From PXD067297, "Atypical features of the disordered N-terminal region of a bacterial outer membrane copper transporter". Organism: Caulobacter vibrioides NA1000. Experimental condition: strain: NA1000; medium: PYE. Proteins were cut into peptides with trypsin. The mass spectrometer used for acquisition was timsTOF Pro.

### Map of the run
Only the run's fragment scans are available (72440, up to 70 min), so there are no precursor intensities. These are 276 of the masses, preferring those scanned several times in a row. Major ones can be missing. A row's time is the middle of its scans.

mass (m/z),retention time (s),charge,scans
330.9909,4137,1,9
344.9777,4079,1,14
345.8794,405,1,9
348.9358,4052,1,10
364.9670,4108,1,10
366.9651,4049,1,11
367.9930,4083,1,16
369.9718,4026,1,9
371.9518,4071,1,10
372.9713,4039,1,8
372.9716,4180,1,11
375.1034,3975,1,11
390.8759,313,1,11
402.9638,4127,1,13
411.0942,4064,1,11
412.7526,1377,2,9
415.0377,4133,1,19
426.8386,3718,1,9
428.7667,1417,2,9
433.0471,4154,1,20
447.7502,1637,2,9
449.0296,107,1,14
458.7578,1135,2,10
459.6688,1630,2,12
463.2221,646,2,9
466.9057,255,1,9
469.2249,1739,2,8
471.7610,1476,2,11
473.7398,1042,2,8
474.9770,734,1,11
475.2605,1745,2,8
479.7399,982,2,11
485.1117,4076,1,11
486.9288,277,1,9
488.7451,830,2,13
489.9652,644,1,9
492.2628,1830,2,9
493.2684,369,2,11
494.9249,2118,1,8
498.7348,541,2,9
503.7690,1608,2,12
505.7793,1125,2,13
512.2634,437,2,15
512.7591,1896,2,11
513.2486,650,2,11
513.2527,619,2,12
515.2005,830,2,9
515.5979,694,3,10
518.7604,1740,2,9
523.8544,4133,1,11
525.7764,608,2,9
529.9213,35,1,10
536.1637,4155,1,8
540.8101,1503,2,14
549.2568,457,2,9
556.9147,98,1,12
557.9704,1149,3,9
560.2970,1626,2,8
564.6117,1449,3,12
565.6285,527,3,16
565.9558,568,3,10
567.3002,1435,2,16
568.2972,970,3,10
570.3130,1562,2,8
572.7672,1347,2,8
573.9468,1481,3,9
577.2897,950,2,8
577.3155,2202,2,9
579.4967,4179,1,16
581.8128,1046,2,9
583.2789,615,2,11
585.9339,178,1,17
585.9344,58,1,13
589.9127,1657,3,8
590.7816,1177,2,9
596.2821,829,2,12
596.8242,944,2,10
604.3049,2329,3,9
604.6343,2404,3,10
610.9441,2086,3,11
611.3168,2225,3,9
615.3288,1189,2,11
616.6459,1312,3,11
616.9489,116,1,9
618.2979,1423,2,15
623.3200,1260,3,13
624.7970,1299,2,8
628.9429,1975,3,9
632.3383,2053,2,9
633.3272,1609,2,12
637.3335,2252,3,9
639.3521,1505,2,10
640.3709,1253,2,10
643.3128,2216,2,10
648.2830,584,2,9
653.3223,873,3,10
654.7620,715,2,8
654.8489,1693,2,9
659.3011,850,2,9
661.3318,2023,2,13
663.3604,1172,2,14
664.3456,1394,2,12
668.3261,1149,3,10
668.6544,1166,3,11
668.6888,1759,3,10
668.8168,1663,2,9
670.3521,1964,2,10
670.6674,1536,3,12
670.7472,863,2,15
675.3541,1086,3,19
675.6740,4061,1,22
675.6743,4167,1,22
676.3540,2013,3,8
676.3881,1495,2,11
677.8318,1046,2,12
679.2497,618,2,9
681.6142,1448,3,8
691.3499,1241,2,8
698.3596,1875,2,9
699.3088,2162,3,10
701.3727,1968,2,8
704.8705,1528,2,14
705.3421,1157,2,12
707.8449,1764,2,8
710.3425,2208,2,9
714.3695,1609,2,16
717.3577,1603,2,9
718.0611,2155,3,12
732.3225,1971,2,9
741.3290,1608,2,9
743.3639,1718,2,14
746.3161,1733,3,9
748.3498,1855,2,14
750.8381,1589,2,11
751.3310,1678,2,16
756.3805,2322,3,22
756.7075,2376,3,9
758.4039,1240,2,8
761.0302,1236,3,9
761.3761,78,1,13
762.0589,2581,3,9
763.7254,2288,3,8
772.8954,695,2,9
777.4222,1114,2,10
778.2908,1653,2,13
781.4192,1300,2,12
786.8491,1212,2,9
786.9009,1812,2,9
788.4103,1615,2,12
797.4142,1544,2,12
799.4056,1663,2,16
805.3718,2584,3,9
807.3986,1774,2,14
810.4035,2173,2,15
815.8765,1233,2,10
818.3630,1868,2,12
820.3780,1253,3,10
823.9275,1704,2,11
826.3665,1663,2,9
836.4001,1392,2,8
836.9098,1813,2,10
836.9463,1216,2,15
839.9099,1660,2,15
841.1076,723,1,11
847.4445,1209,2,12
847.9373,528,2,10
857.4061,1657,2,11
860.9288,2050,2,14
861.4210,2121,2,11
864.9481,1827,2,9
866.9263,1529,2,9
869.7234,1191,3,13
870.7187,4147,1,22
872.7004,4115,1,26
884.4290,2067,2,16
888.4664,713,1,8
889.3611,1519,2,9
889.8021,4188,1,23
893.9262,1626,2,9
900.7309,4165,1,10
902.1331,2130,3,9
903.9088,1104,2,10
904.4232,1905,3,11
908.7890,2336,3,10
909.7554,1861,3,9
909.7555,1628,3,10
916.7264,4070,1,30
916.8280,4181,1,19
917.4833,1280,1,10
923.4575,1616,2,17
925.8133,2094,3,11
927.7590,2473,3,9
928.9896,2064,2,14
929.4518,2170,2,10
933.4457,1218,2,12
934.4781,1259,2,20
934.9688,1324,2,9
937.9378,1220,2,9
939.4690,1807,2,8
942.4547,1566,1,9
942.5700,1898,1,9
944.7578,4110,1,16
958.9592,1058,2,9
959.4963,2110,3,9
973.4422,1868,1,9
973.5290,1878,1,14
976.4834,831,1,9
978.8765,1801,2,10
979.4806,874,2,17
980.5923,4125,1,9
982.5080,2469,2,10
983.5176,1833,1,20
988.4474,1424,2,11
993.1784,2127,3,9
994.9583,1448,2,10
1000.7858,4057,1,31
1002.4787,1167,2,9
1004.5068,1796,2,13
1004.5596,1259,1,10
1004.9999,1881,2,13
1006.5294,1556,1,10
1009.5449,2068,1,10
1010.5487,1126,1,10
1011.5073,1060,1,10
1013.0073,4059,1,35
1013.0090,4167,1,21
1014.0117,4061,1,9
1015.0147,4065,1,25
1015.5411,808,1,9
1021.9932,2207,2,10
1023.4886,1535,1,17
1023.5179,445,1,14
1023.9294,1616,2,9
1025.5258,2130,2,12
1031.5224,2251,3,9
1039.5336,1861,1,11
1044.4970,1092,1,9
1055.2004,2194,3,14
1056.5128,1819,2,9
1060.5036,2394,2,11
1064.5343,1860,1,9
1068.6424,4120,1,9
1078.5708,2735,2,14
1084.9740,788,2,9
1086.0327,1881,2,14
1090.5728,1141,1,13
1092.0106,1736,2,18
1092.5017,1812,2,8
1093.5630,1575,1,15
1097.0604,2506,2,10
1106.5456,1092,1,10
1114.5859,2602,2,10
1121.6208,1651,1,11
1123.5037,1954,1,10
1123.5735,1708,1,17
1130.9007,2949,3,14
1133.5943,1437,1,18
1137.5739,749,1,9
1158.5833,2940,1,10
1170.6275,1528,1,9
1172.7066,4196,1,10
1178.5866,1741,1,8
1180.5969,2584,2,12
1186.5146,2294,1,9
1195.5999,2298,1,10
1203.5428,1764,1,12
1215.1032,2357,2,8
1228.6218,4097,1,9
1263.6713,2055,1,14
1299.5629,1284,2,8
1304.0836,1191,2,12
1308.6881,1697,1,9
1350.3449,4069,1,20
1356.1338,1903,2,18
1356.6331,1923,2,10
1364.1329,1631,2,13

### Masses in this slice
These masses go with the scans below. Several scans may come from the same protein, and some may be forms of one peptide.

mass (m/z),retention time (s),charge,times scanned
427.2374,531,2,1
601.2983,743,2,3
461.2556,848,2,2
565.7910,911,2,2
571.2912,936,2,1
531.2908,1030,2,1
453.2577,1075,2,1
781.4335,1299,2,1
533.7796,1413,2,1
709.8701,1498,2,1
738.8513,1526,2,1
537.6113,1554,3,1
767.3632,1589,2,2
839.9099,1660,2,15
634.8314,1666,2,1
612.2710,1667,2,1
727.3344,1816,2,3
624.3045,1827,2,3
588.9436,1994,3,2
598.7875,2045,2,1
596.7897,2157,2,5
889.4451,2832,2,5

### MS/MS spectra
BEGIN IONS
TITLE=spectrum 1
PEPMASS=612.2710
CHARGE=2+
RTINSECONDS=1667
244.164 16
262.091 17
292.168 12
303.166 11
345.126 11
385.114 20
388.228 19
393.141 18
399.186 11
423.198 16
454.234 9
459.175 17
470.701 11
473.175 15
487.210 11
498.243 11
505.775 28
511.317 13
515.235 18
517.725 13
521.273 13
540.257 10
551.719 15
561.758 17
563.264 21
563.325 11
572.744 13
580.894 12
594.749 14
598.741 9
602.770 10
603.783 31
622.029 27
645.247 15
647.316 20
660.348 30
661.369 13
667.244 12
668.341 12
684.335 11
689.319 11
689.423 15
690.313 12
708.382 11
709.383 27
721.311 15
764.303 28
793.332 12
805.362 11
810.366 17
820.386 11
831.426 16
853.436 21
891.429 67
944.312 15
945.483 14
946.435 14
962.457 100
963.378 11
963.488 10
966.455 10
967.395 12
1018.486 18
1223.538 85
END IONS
Explained peaks: 244.164 is y_2; 660.348 is y_6; 820.386 is y_7; 891.429 is y_8; 962.457 is y_9; 561.758 is y_10²⁺; 764.303 is b_7; 1223.538 is parent
Ranked matches:
* TC[Carbamidomethyl]AAC[Carbamidomethyl]TVTDPK (prob. 0.99)
Source protein: TonB-dependent receptor (CCNA_02048, A0A0H3C9P0)

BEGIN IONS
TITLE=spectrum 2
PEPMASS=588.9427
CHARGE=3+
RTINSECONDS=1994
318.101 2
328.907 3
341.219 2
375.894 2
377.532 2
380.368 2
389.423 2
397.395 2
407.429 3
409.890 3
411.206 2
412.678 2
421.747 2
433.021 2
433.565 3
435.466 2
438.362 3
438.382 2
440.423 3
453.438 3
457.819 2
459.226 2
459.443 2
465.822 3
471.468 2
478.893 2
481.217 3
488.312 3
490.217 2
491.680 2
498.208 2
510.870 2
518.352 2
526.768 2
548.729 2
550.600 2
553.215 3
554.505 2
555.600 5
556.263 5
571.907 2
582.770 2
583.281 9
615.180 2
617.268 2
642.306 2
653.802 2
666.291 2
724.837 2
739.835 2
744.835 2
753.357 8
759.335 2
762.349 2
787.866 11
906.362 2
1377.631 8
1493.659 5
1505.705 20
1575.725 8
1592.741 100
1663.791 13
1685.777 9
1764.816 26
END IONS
Explained peaks: nothing assigned
Ranked matches: unidentified

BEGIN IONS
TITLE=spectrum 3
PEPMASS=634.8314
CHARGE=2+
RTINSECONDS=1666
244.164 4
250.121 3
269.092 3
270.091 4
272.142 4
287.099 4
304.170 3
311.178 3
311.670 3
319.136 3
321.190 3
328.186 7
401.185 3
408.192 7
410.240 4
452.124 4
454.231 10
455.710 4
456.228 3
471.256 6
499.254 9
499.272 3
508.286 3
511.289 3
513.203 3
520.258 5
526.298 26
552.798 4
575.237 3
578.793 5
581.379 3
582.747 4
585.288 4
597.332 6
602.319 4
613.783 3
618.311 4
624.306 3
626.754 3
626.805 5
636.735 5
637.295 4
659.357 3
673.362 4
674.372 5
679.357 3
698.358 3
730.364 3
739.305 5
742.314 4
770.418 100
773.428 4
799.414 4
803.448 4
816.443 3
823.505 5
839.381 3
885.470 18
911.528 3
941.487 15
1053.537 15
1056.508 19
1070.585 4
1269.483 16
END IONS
Explained peaks: 244.164 is y_2; 526.298 is y_5; 673.362 is y_6; 770.418 is y_7; 941.487 is y_9; 1056.508 is y_10; 328.186 is b_3; 499.254 is b_5; 471.256 is a_5; 287.099 is DGN internal
Ranked matches:
* LVDGNPFPNAPK (prob. 0.99)
Source protein: TonB-dependent receptor (CCNA_02048, A0A0H3C9P0)

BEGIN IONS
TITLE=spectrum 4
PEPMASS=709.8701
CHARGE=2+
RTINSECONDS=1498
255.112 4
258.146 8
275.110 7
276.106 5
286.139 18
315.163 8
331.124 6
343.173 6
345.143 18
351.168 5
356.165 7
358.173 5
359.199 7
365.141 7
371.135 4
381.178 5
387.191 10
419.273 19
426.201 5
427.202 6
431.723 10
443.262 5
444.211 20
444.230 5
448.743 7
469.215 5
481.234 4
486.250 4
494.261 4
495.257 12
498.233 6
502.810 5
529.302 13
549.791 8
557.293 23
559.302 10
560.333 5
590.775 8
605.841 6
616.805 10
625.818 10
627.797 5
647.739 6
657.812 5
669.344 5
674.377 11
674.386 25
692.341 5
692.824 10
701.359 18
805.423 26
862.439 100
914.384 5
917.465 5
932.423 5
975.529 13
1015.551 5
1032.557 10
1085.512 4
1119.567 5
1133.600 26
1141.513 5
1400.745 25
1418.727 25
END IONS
Explained peaks: 560.333 is y_6; 674.386 is y_7; 805.423 is y_8; 862.439 is y_9; 431.723 is y_9²⁺; 975.529 is y_10; 1032.557 is y_11; 1133.600 is y_12; 286.139 is b_3; 387.191 is b_4; 444.211 is b_5; 557.293 is b_6; 426.201 is b_5-H2O; 1085.512 is b_12-NH3; 258.146 is a_3; 701.359 is parent-NH3²⁺; 1418.727 is parent; 345.143 is ADTG internal; 358.173 is NAAT internal
Ranked matches:
* VADTGIGMNAATVAK (prob. 0.99)
Source protein: histidine kinase (CCNA_03171, A0A0H3CCG2)

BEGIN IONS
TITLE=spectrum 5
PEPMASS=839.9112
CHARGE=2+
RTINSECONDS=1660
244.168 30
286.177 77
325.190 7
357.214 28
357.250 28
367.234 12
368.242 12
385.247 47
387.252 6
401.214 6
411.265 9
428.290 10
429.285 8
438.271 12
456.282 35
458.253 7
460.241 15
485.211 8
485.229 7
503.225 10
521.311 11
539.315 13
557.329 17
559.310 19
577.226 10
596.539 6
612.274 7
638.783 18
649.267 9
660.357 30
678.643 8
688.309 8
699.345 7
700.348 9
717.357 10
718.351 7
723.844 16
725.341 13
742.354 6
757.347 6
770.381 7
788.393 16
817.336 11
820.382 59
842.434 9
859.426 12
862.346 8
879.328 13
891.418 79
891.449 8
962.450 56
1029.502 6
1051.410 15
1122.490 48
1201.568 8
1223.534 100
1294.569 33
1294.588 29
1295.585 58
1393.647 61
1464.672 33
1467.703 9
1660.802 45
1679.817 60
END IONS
Compared with scan 1, this peptide measures about 455.28 Da heavier. The peaks in common include that scan's y_2, y_6, y_7, y_8 and y_9.
Explained peaks: 244.168 is y_2; 460.241 is y_4; 559.310 is y_5; 660.357 is y_6; 820.382 is y_7; 891.418 is y_8; 962.450 is y_9; 1122.490 is y_10; 1223.534 is y_11; 612.274 is y_11²⁺; 1294.569 is y_12; 1393.647 is y_13; 1464.672 is y_14; 286.177 is b_3; 385.247 is b_4; 456.282 is b_5; 557.329 is b_6; 717.357 is b_7; 788.393 is b_8; 859.426 is b_9; 638.783 is y_12-H2O²⁺; 688.309 is y_13-H2O²⁺; 723.844 is y_14-H2O²⁺; 367.234 is b_4-H2O; 438.271 is b_5-H2O; 539.315 is b_6-H2O; 699.345 is b_7-H2O; 770.381 is b_8-H2O; 1201.568 is b_12-H2O; 357.250 is a_4
Ranked matches:
* TLAVATC[Carbamidomethyl]AAC[Carbamidomethyl]TVTDPK (prob. 0.99)
Source protein: TonB-dependent receptor (CCNA_02048, A0A0H3C9P0)

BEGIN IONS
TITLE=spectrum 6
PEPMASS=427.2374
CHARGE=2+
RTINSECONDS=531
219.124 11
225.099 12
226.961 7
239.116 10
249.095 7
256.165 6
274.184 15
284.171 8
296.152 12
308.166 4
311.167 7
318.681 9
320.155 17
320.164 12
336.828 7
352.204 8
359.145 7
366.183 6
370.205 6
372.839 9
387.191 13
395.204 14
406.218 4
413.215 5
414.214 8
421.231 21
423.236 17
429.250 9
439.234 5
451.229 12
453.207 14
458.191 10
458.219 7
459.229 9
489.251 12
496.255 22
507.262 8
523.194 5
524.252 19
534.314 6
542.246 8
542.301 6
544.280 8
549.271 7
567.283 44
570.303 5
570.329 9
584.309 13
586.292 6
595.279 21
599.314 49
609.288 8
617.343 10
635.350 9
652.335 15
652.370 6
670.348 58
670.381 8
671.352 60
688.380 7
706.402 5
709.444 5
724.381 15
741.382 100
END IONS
Explained peaks: 284.171 is y_2; 421.231 is y_3; 534.314 is y_4; 706.402 is y_6; 320.164 is b_3; 570.303 is b_5; 688.380 is y_6-H2O
Ranked matches:
* FATLHHK (prob. 0.90)
Source protein: histidine kinase (CCNA_03171, A0A0H3CCG2)

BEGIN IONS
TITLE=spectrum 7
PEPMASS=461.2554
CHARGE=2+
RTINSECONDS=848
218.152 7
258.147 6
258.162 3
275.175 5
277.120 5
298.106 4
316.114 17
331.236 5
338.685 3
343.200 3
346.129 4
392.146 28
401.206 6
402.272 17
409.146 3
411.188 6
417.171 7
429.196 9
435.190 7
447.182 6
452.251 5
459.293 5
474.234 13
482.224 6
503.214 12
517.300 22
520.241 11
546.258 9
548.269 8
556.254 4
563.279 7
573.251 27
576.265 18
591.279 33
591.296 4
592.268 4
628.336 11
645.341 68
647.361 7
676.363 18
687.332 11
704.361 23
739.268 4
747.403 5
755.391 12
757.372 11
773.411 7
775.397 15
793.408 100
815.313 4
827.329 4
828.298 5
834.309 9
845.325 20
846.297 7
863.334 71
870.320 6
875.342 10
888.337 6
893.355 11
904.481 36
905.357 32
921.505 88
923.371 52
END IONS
Explained peaks: 218.152 is y_2; 331.236 is y_3; 402.272 is y_4; 517.300 is y_5; 793.408 is y_7; 520.241 is b_4; 591.279 is b_5; 704.361 is b_6; 775.397 is b_7; 628.336 is y_6-H2O; 258.162 is b_2-H2O; 503.214 is b_4-NH3; 687.332 is b_6-NH3; 563.279 is a_5; 747.403 is a_7; 452.251 is parent-H2O²⁺; 921.505 is parent; 298.106 is EDA-H2O internal; 316.114 is EDA internal; 392.146 is FED internal; 429.196 is EDAI internal
Ranked matches:
* KFEDAIAK (prob. 0.99)
Source protein: Small ribosomal subunit protein bS20 (rpsT, B8GWW4)

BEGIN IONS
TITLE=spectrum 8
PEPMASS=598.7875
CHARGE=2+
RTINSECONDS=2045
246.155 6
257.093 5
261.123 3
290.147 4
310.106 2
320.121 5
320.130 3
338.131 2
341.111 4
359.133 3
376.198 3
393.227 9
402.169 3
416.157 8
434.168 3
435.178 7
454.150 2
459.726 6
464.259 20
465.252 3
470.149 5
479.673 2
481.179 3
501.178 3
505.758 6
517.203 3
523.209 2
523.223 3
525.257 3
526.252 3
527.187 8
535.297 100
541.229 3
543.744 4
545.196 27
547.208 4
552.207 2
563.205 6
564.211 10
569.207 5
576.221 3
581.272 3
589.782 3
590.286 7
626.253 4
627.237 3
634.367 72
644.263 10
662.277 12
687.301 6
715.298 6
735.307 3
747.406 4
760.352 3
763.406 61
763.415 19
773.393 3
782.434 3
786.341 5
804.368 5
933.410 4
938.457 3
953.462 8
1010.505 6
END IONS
Explained peaks: 246.155 is y_2; 393.227 is y_3; 464.259 is y_4; 535.297 is y_5; 634.367 is y_6; 763.406 is y_7; 1010.505 is y_9; 505.758 is y_9²⁺; 434.168 is b_4; 563.205 is b_5; 662.277 is b_6; 804.368 is b_8; 376.198 is y_3-NH3; 525.257 is y_10-H2O²⁺; 416.157 is b_4-H2O; 545.196 is b_5-H2O; 644.263 is b_6-H2O; 715.298 is b_7-H2O; 786.341 is b_8-H2O; 933.410 is b_9-H2O; 589.782 is parent-H2O²⁺; 590.286 is parent-NH3²⁺; 320.121 is W[Trp->Kynurenin]E internal
Ranked matches:
* EGGW[Trp->Kynurenin]EVAAFAR (prob. 0.90)
Source protein: TonB-dependent receptor (CCNA_02048, A0A0H3C9P0)

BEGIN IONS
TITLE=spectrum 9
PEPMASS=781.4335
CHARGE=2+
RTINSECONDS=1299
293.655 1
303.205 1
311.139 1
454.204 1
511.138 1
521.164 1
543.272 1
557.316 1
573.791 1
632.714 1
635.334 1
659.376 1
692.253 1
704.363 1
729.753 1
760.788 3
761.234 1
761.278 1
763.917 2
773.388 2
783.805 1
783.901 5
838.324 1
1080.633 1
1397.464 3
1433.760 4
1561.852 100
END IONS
Explained peaks: 659.376 is y_7; 1433.760 is y_14; 704.363 is b_6; 635.334 is y_13-NH3²⁺; 1561.852 is parent
Ranked matches:
* KFEDAIAKGDVAVAK (prob. 0.60)
Source protein: Small ribosomal subunit protein bS20 (rpsT, B8GWW4), if the peptide is right

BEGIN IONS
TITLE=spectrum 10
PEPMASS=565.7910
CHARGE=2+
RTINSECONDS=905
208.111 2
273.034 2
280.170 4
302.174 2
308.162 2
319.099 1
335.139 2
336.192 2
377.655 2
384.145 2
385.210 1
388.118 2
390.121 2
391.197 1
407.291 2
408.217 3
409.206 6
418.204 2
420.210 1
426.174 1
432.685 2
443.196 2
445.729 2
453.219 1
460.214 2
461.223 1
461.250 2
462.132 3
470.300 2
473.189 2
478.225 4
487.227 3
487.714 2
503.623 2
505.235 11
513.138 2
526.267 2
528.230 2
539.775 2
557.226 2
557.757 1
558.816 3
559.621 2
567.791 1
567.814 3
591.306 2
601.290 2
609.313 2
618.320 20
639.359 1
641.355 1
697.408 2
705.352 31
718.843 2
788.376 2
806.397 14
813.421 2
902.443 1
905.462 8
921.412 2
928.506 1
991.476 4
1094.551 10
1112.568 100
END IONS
Explained peaks: 418.204 is y_4; 505.235 is y_5; 618.320 is y_6; 705.352 is y_7; 806.397 is y_8; 905.462 is y_9; 487.227 is y_5-H2O; 601.290 is y_6-NH3; 308.162 is b_3-NH3; 409.206 is b_4-NH3; 385.210 is PVTS internal
Ranked matches:
* QPVTSLSGGER (prob. 0.99)
Source protein: ATP-binding protein Uup (uup, Q45978)

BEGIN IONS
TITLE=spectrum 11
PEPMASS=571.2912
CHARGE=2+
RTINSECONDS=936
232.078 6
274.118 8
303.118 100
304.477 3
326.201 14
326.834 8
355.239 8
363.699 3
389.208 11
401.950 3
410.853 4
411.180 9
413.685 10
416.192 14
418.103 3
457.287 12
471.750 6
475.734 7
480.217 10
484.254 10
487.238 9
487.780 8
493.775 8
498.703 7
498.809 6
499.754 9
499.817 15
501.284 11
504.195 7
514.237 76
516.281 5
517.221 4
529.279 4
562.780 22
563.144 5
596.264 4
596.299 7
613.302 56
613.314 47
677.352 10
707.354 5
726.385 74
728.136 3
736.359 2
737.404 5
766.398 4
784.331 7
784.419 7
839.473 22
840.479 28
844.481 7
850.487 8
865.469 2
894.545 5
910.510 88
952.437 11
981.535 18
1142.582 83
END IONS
Explained peaks: 514.237 is y_4; 613.302 is y_5; 726.385 is y_6; 363.699 is y_6²⁺; 839.473 is y_7; 910.510 is y_8; 981.535 is y_9; 232.078 is b_2; 303.118 is b_3; 416.192 is b_4; 529.279 is b_5; 501.284 is a_5; 562.780 is parent-NH3²⁺
Ranked matches:
* C[Carbamidomethyl]AALIVSHDR (prob. 0.99)
Source protein: ATP-binding protein Uup (uup, Q45978)

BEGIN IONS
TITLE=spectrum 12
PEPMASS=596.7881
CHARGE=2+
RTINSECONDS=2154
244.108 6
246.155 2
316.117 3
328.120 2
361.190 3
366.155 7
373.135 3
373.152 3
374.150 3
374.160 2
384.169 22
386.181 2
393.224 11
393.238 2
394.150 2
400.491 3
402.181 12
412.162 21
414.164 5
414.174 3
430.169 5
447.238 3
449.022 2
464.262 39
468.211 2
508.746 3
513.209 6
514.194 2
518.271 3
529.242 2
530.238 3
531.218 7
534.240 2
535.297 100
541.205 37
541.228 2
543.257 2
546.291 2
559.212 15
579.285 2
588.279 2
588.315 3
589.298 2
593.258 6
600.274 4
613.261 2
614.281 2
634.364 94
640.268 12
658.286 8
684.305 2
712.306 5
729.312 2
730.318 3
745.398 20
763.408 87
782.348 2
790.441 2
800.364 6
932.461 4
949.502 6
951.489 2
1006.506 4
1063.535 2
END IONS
Against scan 8, this peptide measures about 4.00 Da lighter. Recurring here: that scan's y_2, y_3, y_4, y_5, y_6 and y_7. Moved by the same mass: scan 8's b_4 to 430.169, b_5 to 559.212, b_6 to 658.286, b_8 to 800.364, y_9 to 1006.506.
Explained peaks: 246.155 is y_2; 393.224 is y_3; 464.262 is y_4; 535.297 is y_5; 634.364 is y_6; 763.408 is y_7; 949.502 is y_8; 1006.506 is y_9; 1063.535 is y_10; 430.169 is b_4; 559.212 is b_5; 658.286 is b_6; 729.312 is b_7; 800.364 is b_8; 447.238 is y_4-NH3; 518.271 is y_5-NH3; 745.398 is y_7-H2O; 932.461 is y_8-NH3; 412.162 is b_4-H2O; 541.205 is b_5-H2O; 640.268 is b_6-H2O; 782.348 is b_8-H2O; 531.218 is a_5; 588.279 is parent-NH3²⁺; 244.108 is GW internal; 373.152 is GWE internal
Ranked matches:
* EGGWEVAAFAR (prob. 0.99)
Source protein: TonB-dependent receptor (CCNA_02048, A0A0H3C9P0)

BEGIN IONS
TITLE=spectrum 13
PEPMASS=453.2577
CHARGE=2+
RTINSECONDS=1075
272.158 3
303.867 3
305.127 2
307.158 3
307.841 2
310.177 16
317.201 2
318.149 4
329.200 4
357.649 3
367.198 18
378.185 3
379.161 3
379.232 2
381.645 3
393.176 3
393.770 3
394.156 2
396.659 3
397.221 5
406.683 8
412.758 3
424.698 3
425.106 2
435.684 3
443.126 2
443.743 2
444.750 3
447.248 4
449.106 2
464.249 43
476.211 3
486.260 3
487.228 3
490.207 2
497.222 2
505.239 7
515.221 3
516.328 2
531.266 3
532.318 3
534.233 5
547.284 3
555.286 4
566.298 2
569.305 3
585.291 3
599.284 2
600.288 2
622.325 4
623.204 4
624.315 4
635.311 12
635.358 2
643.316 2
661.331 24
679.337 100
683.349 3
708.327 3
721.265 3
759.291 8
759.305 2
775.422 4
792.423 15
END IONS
Explained peaks: 310.177 is y_2; 367.198 is y_3; 464.249 is y_4; 622.325 is y_6; 679.337 is y_7; 792.423 is y_8; 547.284 is y_5-H2O; 661.331 is y_7-H2O; 444.750 is parent-NH3²⁺
Ranked matches:
* LIGGTPGYK (prob. 0.99)
Source protein: Uncharacterized protein (CCNA_00636, A0A0H3C692)

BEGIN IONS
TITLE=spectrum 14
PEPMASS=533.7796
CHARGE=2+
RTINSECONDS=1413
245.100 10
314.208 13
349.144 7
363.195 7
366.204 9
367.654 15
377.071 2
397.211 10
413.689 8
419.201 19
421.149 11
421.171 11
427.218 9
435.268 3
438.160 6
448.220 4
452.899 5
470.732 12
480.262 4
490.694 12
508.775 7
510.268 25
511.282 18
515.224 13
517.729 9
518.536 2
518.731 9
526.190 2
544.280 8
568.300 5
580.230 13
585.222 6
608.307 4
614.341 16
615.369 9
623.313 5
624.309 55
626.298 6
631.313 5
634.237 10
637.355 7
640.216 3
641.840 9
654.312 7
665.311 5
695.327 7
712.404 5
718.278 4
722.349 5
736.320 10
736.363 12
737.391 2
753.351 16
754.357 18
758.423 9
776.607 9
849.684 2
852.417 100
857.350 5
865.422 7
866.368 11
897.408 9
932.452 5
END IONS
Explained peaks: 363.195 is y_3; 510.268 is y_4; 624.309 is y_5; 753.351 is y_6; 852.417 is y_7; 314.208 is b_3; 736.320 is y_6-NH3
Ranked matches:
* TIVENFSTR (prob. 0.99)
Source protein: ATP-binding protein Uup (uup, Q45978)

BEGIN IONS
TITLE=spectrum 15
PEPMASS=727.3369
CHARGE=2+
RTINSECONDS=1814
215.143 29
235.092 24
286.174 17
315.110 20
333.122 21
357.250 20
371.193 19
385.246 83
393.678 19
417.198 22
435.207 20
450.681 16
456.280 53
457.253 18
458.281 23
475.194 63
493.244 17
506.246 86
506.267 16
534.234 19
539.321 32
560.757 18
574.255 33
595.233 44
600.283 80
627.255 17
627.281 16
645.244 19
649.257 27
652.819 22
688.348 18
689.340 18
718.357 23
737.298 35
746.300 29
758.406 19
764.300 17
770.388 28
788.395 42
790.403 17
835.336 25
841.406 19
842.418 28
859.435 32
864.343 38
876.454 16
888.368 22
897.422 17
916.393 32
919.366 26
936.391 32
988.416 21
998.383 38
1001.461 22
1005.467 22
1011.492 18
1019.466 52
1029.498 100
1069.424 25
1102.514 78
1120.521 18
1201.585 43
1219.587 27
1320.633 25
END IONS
Compared with scan 5, this peptide measures about 225.15 Da lighter. The peaks in common include scan 5's b_3, b_4, b_5, b_8 and b_9. Moved by the same mass: scan 5's y_4 to 235.092 (y_2 here), y_6 to 435.207 (y_4 here), y_7 to 595.233 (y_5 here), y_11 to 998.383 (y_9 here), y_12 to 1069.424 (y_10 here).
Explained peaks: 235.092 is y_2; 435.207 is y_4; 595.233 is y_5; 998.383 is y_9; 1069.424 is y_10; 215.143 is b_2; 286.174 is b_3; 385.246 is b_4; 456.280 is b_5; 788.395 is b_8; 859.435 is b_9; 1019.466 is b_10; 1120.521 is b_11; 1219.587 is b_12; 1320.633 is b_13; 417.198 is y_4-H2O; 539.321 is b_6-H2O; 770.388 is b_8-H2O; 1001.461 is b_10-H2O; 1102.514 is b_11-H2O; 1201.585 is b_12-H2O; 357.250 is a_4; 315.110 is ATC[Carbamidomethyl]-H2O internal; 333.122 is ATC[Carbamidomethyl] internal
Ranked matches:
* TLAVATC[Carbamidomethyl]AAC[Carbamidomethyl]TVTD (prob. 0.99)
Source protein: TonB-dependent receptor (CCNA_02048, A0A0H3C9P0)

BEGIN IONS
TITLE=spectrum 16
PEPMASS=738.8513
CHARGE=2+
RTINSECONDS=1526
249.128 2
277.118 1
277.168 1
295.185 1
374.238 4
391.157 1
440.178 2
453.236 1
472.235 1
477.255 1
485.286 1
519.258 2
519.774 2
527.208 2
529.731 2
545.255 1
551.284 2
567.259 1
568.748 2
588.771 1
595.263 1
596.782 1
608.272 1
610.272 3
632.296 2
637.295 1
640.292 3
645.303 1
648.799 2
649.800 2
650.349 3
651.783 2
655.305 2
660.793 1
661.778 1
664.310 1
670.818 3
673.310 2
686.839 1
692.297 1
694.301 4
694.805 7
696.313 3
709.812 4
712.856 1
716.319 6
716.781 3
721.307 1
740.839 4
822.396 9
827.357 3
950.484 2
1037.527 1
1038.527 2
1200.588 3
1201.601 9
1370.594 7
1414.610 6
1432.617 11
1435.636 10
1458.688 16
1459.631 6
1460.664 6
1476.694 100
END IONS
Explained peaks: 374.238 is y_4; 650.349 is y_6; 822.396 is y_8; 950.484 is y_9; 1037.527 is y_10; 519.258 is y_10²⁺; 1200.588 is y_11; 277.118 is b_2; 440.178 is b_3; 527.208 is b_4; 655.305 is b_5; 827.357 is b_7; 637.295 is b_5-H2O; 249.128 is a_2; 1476.694 is parent
Ranked matches:
* EFYSKGDFEGGLK (prob. 0.90)
Source protein: TonB-dependent receptor (CCNA_02048, A0A0H3C9P0)

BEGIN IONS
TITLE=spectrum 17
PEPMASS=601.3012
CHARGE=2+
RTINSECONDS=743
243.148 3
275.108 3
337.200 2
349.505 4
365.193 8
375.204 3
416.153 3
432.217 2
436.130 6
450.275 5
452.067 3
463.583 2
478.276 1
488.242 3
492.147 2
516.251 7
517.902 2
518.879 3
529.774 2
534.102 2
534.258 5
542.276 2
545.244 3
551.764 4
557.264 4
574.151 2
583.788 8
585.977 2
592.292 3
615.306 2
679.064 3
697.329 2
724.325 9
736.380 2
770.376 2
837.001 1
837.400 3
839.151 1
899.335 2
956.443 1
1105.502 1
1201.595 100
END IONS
Explained peaks: 375.204 is y_3; 432.217 is y_4; 724.325 is y_6; 837.400 is y_7; 516.251 is y_9²⁺; 551.764 is y_10²⁺; 365.193 is b_4; 478.276 is b_5; 770.376 is b_7; 956.443 is b_9; 337.200 is a_4; 592.292 is parent-H2O²⁺; 1201.595 is parent
Ranked matches:
* VAGHLYEGEAR (prob. 0.99)
Source protein: Localization factor PodJL (podJ, B8GXA0)

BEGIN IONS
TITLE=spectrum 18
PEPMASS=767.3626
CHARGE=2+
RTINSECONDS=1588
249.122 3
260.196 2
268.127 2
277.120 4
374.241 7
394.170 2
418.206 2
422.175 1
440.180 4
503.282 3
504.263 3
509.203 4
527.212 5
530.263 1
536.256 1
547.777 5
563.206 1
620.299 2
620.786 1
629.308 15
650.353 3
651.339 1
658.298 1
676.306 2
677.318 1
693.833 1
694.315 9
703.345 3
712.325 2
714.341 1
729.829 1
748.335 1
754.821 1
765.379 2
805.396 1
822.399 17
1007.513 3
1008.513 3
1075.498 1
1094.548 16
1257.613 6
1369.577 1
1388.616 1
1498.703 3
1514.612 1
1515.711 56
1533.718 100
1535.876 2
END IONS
Compared with scan 16, this peptide measures about 57.02 Da heavier. Recurring here: that scan's b_2, b_3, b_4, y_4, y_6 and y_8. Moved by the same mass, divided by the ion's charge: that scan's b_5 to 712.325, y_9 to 1007.513, y_10 to 1094.548, y_10²⁺ to 547.777, y_11 to 1257.613.
Explained peaks: 260.196 is y_2; 374.241 is y_4; 503.282 is y_5; 650.353 is y_6; 765.379 is y_7; 822.399 is y_8; 1007.513 is y_9; 504.263 is y_9²⁺; 1094.548 is y_10; 547.777 is y_10²⁺; 1257.613 is y_11; 629.308 is y_11²⁺; 277.120 is b_2; 440.180 is b_3; 527.212 is b_4; 712.325 is b_5; 694.315 is b_12²⁺; 620.299 is y_11-H2O²⁺; 620.786 is y_11-NH3²⁺; 693.833 is y_12-H2O²⁺; 422.175 is b_3-H2O; 509.203 is b_4-H2O; 249.122 is a_2; 1533.718 is parent; 1008.513 is y_9 isotope
Ranked matches:
* EFYSK[Carbamidomethyl]GDFEGGLK (prob. 0.75)
Source protein: TonB-dependent receptor (CCNA_02048, A0A0H3C9P0), if the peptide is right

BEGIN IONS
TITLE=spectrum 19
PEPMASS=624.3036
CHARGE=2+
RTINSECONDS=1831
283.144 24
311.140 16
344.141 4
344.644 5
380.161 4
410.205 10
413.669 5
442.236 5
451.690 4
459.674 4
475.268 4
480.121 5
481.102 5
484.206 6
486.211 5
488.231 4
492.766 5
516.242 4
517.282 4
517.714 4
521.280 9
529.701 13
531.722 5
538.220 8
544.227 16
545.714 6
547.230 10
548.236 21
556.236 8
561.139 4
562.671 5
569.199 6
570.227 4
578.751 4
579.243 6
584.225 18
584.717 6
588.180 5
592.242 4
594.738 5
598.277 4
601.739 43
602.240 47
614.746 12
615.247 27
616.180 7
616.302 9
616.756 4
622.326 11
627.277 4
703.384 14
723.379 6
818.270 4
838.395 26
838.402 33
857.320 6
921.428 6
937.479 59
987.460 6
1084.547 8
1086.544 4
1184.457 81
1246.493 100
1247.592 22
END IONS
Explained peaks: 521.280 is y_4; 622.326 is y_5; 723.379 is y_6; 838.402 is y_7; 937.479 is y_8; 1084.547 is y_9; 311.140 is b_2; 410.205 is b_3; 283.144 is a_2
Ranked matches:
* YFVDTTAQFR (prob. 0.99)
Source protein: Outer membrane protein (CCNA_01346, A0A0H3C6A2)

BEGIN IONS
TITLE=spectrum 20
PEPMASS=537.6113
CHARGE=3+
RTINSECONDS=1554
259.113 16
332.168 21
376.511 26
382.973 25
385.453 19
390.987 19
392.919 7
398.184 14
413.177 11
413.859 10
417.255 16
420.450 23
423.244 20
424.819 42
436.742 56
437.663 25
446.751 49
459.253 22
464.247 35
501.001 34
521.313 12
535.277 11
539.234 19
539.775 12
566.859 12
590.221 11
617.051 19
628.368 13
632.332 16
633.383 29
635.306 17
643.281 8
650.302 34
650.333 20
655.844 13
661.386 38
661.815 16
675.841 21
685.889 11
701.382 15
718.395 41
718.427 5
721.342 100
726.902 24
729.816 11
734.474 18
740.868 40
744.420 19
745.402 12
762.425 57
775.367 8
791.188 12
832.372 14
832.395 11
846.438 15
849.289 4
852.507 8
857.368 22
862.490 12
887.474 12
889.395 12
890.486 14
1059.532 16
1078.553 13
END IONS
Explained peaks: 464.247 is y_4; 535.277 is y_5; 650.302 is y_6; 721.342 is y_7; 675.841 is y_12²⁺; 417.255 is b_3; 661.386 is b_5; 762.425 is b_6; 890.486 is b_7; 832.372 is y_8-NH3; 740.868 is y_13-NH3²⁺; 744.420 is b_6-H2O; 745.402 is b_6-NH3; 436.742 is b_7-H2O²⁺; 1059.532 is b_9-NH3; 633.383 is a_5; 862.490 is a_7
Ranked matches:
* LFRPFTQADASTTR (prob. 0.99)
Source protein: histidine kinase (CCNA_03171, A0A0H3CCG2)

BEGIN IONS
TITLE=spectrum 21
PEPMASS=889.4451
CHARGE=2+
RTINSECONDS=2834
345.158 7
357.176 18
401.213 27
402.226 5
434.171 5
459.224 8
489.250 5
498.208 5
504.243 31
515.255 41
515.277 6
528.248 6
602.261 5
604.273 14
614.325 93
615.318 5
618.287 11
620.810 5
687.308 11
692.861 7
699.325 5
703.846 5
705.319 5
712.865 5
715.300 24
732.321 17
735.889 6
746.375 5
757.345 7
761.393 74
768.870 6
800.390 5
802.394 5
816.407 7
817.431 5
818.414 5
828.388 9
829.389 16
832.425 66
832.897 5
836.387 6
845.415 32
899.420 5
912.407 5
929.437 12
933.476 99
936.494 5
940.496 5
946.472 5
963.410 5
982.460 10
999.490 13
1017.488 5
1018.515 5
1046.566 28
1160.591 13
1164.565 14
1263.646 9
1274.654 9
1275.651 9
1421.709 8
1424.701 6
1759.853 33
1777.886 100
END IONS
Explained peaks: 401.213 is y_3; 515.255 is y_4; 614.325 is y_5; 761.393 is y_6; 832.425 is y_7; 933.476 is y_8; 1046.566 is y_9; 1160.591 is y_10; 1274.654 is y_11; 1421.709 is y_12; 768.870 is y_13²⁺; 357.176 is b_4; 504.243 is b_5; 618.287 is b_6; 732.321 is b_7; 845.415 is b_8; 946.472 is b_9; 1017.488 is b_10; 1164.565 is b_11; 1263.646 is b_12; 515.277 is y_9-NH3²⁺; 816.407 is y_14-H2O²⁺; 715.300 is b_7-NH3; 828.388 is b_8-NH3; 929.437 is b_9-NH3; 999.490 is b_10-H2O; 1777.886 is parent; 1275.651 is y_11 isotope
Ranked matches:
* GAIDFNNLTAFVNEPR (prob. 0.99)
Source protein: TonB-dependent receptor (CCNA_02048, A0A0H3C9P0)

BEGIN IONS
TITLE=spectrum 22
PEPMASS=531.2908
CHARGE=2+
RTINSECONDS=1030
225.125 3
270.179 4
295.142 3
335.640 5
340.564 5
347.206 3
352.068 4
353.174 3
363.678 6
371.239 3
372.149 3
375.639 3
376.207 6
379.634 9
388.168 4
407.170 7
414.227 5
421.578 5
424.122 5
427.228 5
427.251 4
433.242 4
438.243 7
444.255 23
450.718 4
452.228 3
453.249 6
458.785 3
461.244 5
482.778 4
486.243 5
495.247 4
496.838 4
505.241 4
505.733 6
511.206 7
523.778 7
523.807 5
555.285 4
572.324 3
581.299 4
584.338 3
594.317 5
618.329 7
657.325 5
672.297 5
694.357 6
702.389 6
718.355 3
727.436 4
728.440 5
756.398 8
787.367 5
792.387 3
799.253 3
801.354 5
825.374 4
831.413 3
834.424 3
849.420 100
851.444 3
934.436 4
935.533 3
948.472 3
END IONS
Explained peaks: 347.206 is y_3; 444.255 is y_4; 572.324 is y_5; 792.387 is y_7; 849.420 is y_8; 948.472 is y_9; 270.179 is b_3; 618.329 is b_6; 427.228 is y_4-NH3; 555.285 is y_5-NH3; 718.355 is y_6-NH3; 831.413 is y_8-H2O
Ranked matches:
* LVGGYQPTAR (prob. 0.99)
Source protein: histidine kinase (CCNA_03171, A0A0H3CCG2)

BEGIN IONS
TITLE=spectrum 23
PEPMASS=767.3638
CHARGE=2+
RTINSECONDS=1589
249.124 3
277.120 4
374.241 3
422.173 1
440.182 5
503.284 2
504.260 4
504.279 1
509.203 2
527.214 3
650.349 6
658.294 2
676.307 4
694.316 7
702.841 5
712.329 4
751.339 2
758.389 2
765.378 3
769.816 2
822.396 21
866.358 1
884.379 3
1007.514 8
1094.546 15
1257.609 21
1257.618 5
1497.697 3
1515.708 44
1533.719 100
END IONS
Compared with scan 16, the neutral mass is about 57.02 Da heavier. The peaks in common include that scan's b_2, b_3, b_4, y_4, y_6 and y_8. Moved by the same mass: scan 16's b_5 to 712.329, b_7 to 884.379, y_9 to 1007.514, y_10 to 1094.546, y_11 to 1257.609.
Explained peaks: 374.241 is y_4; 503.284 is y_5; 650.349 is y_6; 765.378 is y_7; 822.396 is y_8; 1007.514 is y_9; 504.260 is y_9²⁺; 1094.546 is y_10; 1257.609 is y_11; 702.841 is y_12²⁺; 277.120 is b_2; 440.182 is b_3; 527.214 is b_4; 712.329 is b_5; 884.379 is b_7; 694.316 is b_12²⁺; 422.173 is b_3-H2O; 509.203 is b_4-H2O; 751.339 is b_6-H2O; 866.358 is b_7-H2O; 249.124 is a_2; 1533.719 is parent
Ranked matches:
* EFYSK[Carbamidomethyl]GDFEGGLK (prob. 0.75)
Source protein: TonB-dependent receptor (CCNA_02048, A0A0H3C9P0), if the peptide is right

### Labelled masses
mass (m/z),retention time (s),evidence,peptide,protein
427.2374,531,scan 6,FATLHHK,histidine kinase (A0A0H3CCG2)
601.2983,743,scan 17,VAGHLYEGEAR,podJ
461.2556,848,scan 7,KFEDAIAK,rpsT
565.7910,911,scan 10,QPVTSLSGGER,uup
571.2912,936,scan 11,C[Carbamidomethyl]AALIVSHDR,uup
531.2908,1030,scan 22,LVGGYQPTAR,histidine kinase (A0A0H3CCG2)
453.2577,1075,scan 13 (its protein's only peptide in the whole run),LIGGTPGYK,Uncharacterized protein (A0A0H3C692) (rests on one peptide)
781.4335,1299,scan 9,KFEDAIAKGDVAVAK (uncertain),"rpsT, if the peptide is right"
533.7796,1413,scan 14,TIVENFSTR,uup
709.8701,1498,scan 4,VADTGIGMNAATVAK,histidine kinase (A0A0H3CCG2)
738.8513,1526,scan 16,EFYSKGDFEGGLK,TonB-dependent receptor (A0A0H3C9P0)
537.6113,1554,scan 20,LFRPFTQADASTTR,histidine kinase (A0A0H3CCG2)
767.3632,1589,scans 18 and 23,EFYSK[Carbamidomethyl]GDFEGGLK (uncertain),"TonB-dependent receptor (A0A0H3C9P0), if the peptide is right"
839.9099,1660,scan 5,TLAVATC[Carbamidomethyl]AAC[Carbamidomethyl]TVTDPK,TonB-dependent receptor (A0A0H3C9P0)
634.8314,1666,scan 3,LVDGNPFPNAPK,TonB-dependent receptor (A0A0H3C9P0)
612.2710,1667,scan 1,TC[Carbamidomethyl]AAC[Carbamidomethyl]TVTDPK,TonB-dependent receptor (A0A0H3C9P0)
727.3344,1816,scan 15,TLAVATC[Carbamidomethyl]AAC[Carbamidomethyl]TVTD,TonB-dependent receptor (A0A0H3C9P0)
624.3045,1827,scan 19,YFVDTTAQFR,Outer membrane protein (A0A0H3C6A2)
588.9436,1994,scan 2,unassigned,-
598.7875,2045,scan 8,EGGW[Trp->Kynurenin]EVAAFAR,TonB-dependent receptor (A0A0H3C9P0)
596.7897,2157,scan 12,EGGWEVAAFAR,TonB-dependent receptor (A0A0H3C9P0)
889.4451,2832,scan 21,GAIDFNNLTAFVNEPR,TonB-dependent receptor (A0A0H3C9P0)

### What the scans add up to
- Scans 1, 3, 5, 8, 12, 15, 16 and 21: 7 peptides of TonB-dependent receptor (CCNA_02048, A0A0H3C9P0). These scans cover residues 590-605, 612-623, 662-674, 681-691 and 701-716 of its 726 residues. Scans 18 and 23 may belong here too.
- Scans 4, 6, 20 and 22: 4 peptides of histidine kinase (CCNA_03171, A0A0H3CCG2). These scans cover residues 250-256, 547-556 and 621-649 of its 850 residues.
- Scans 10, 11 and 14: 3 peptides of ATP-binding protein Uup (uup, Q45978). These scans cover residues 168-177, 298-306 and 402-412 of its 608 residues.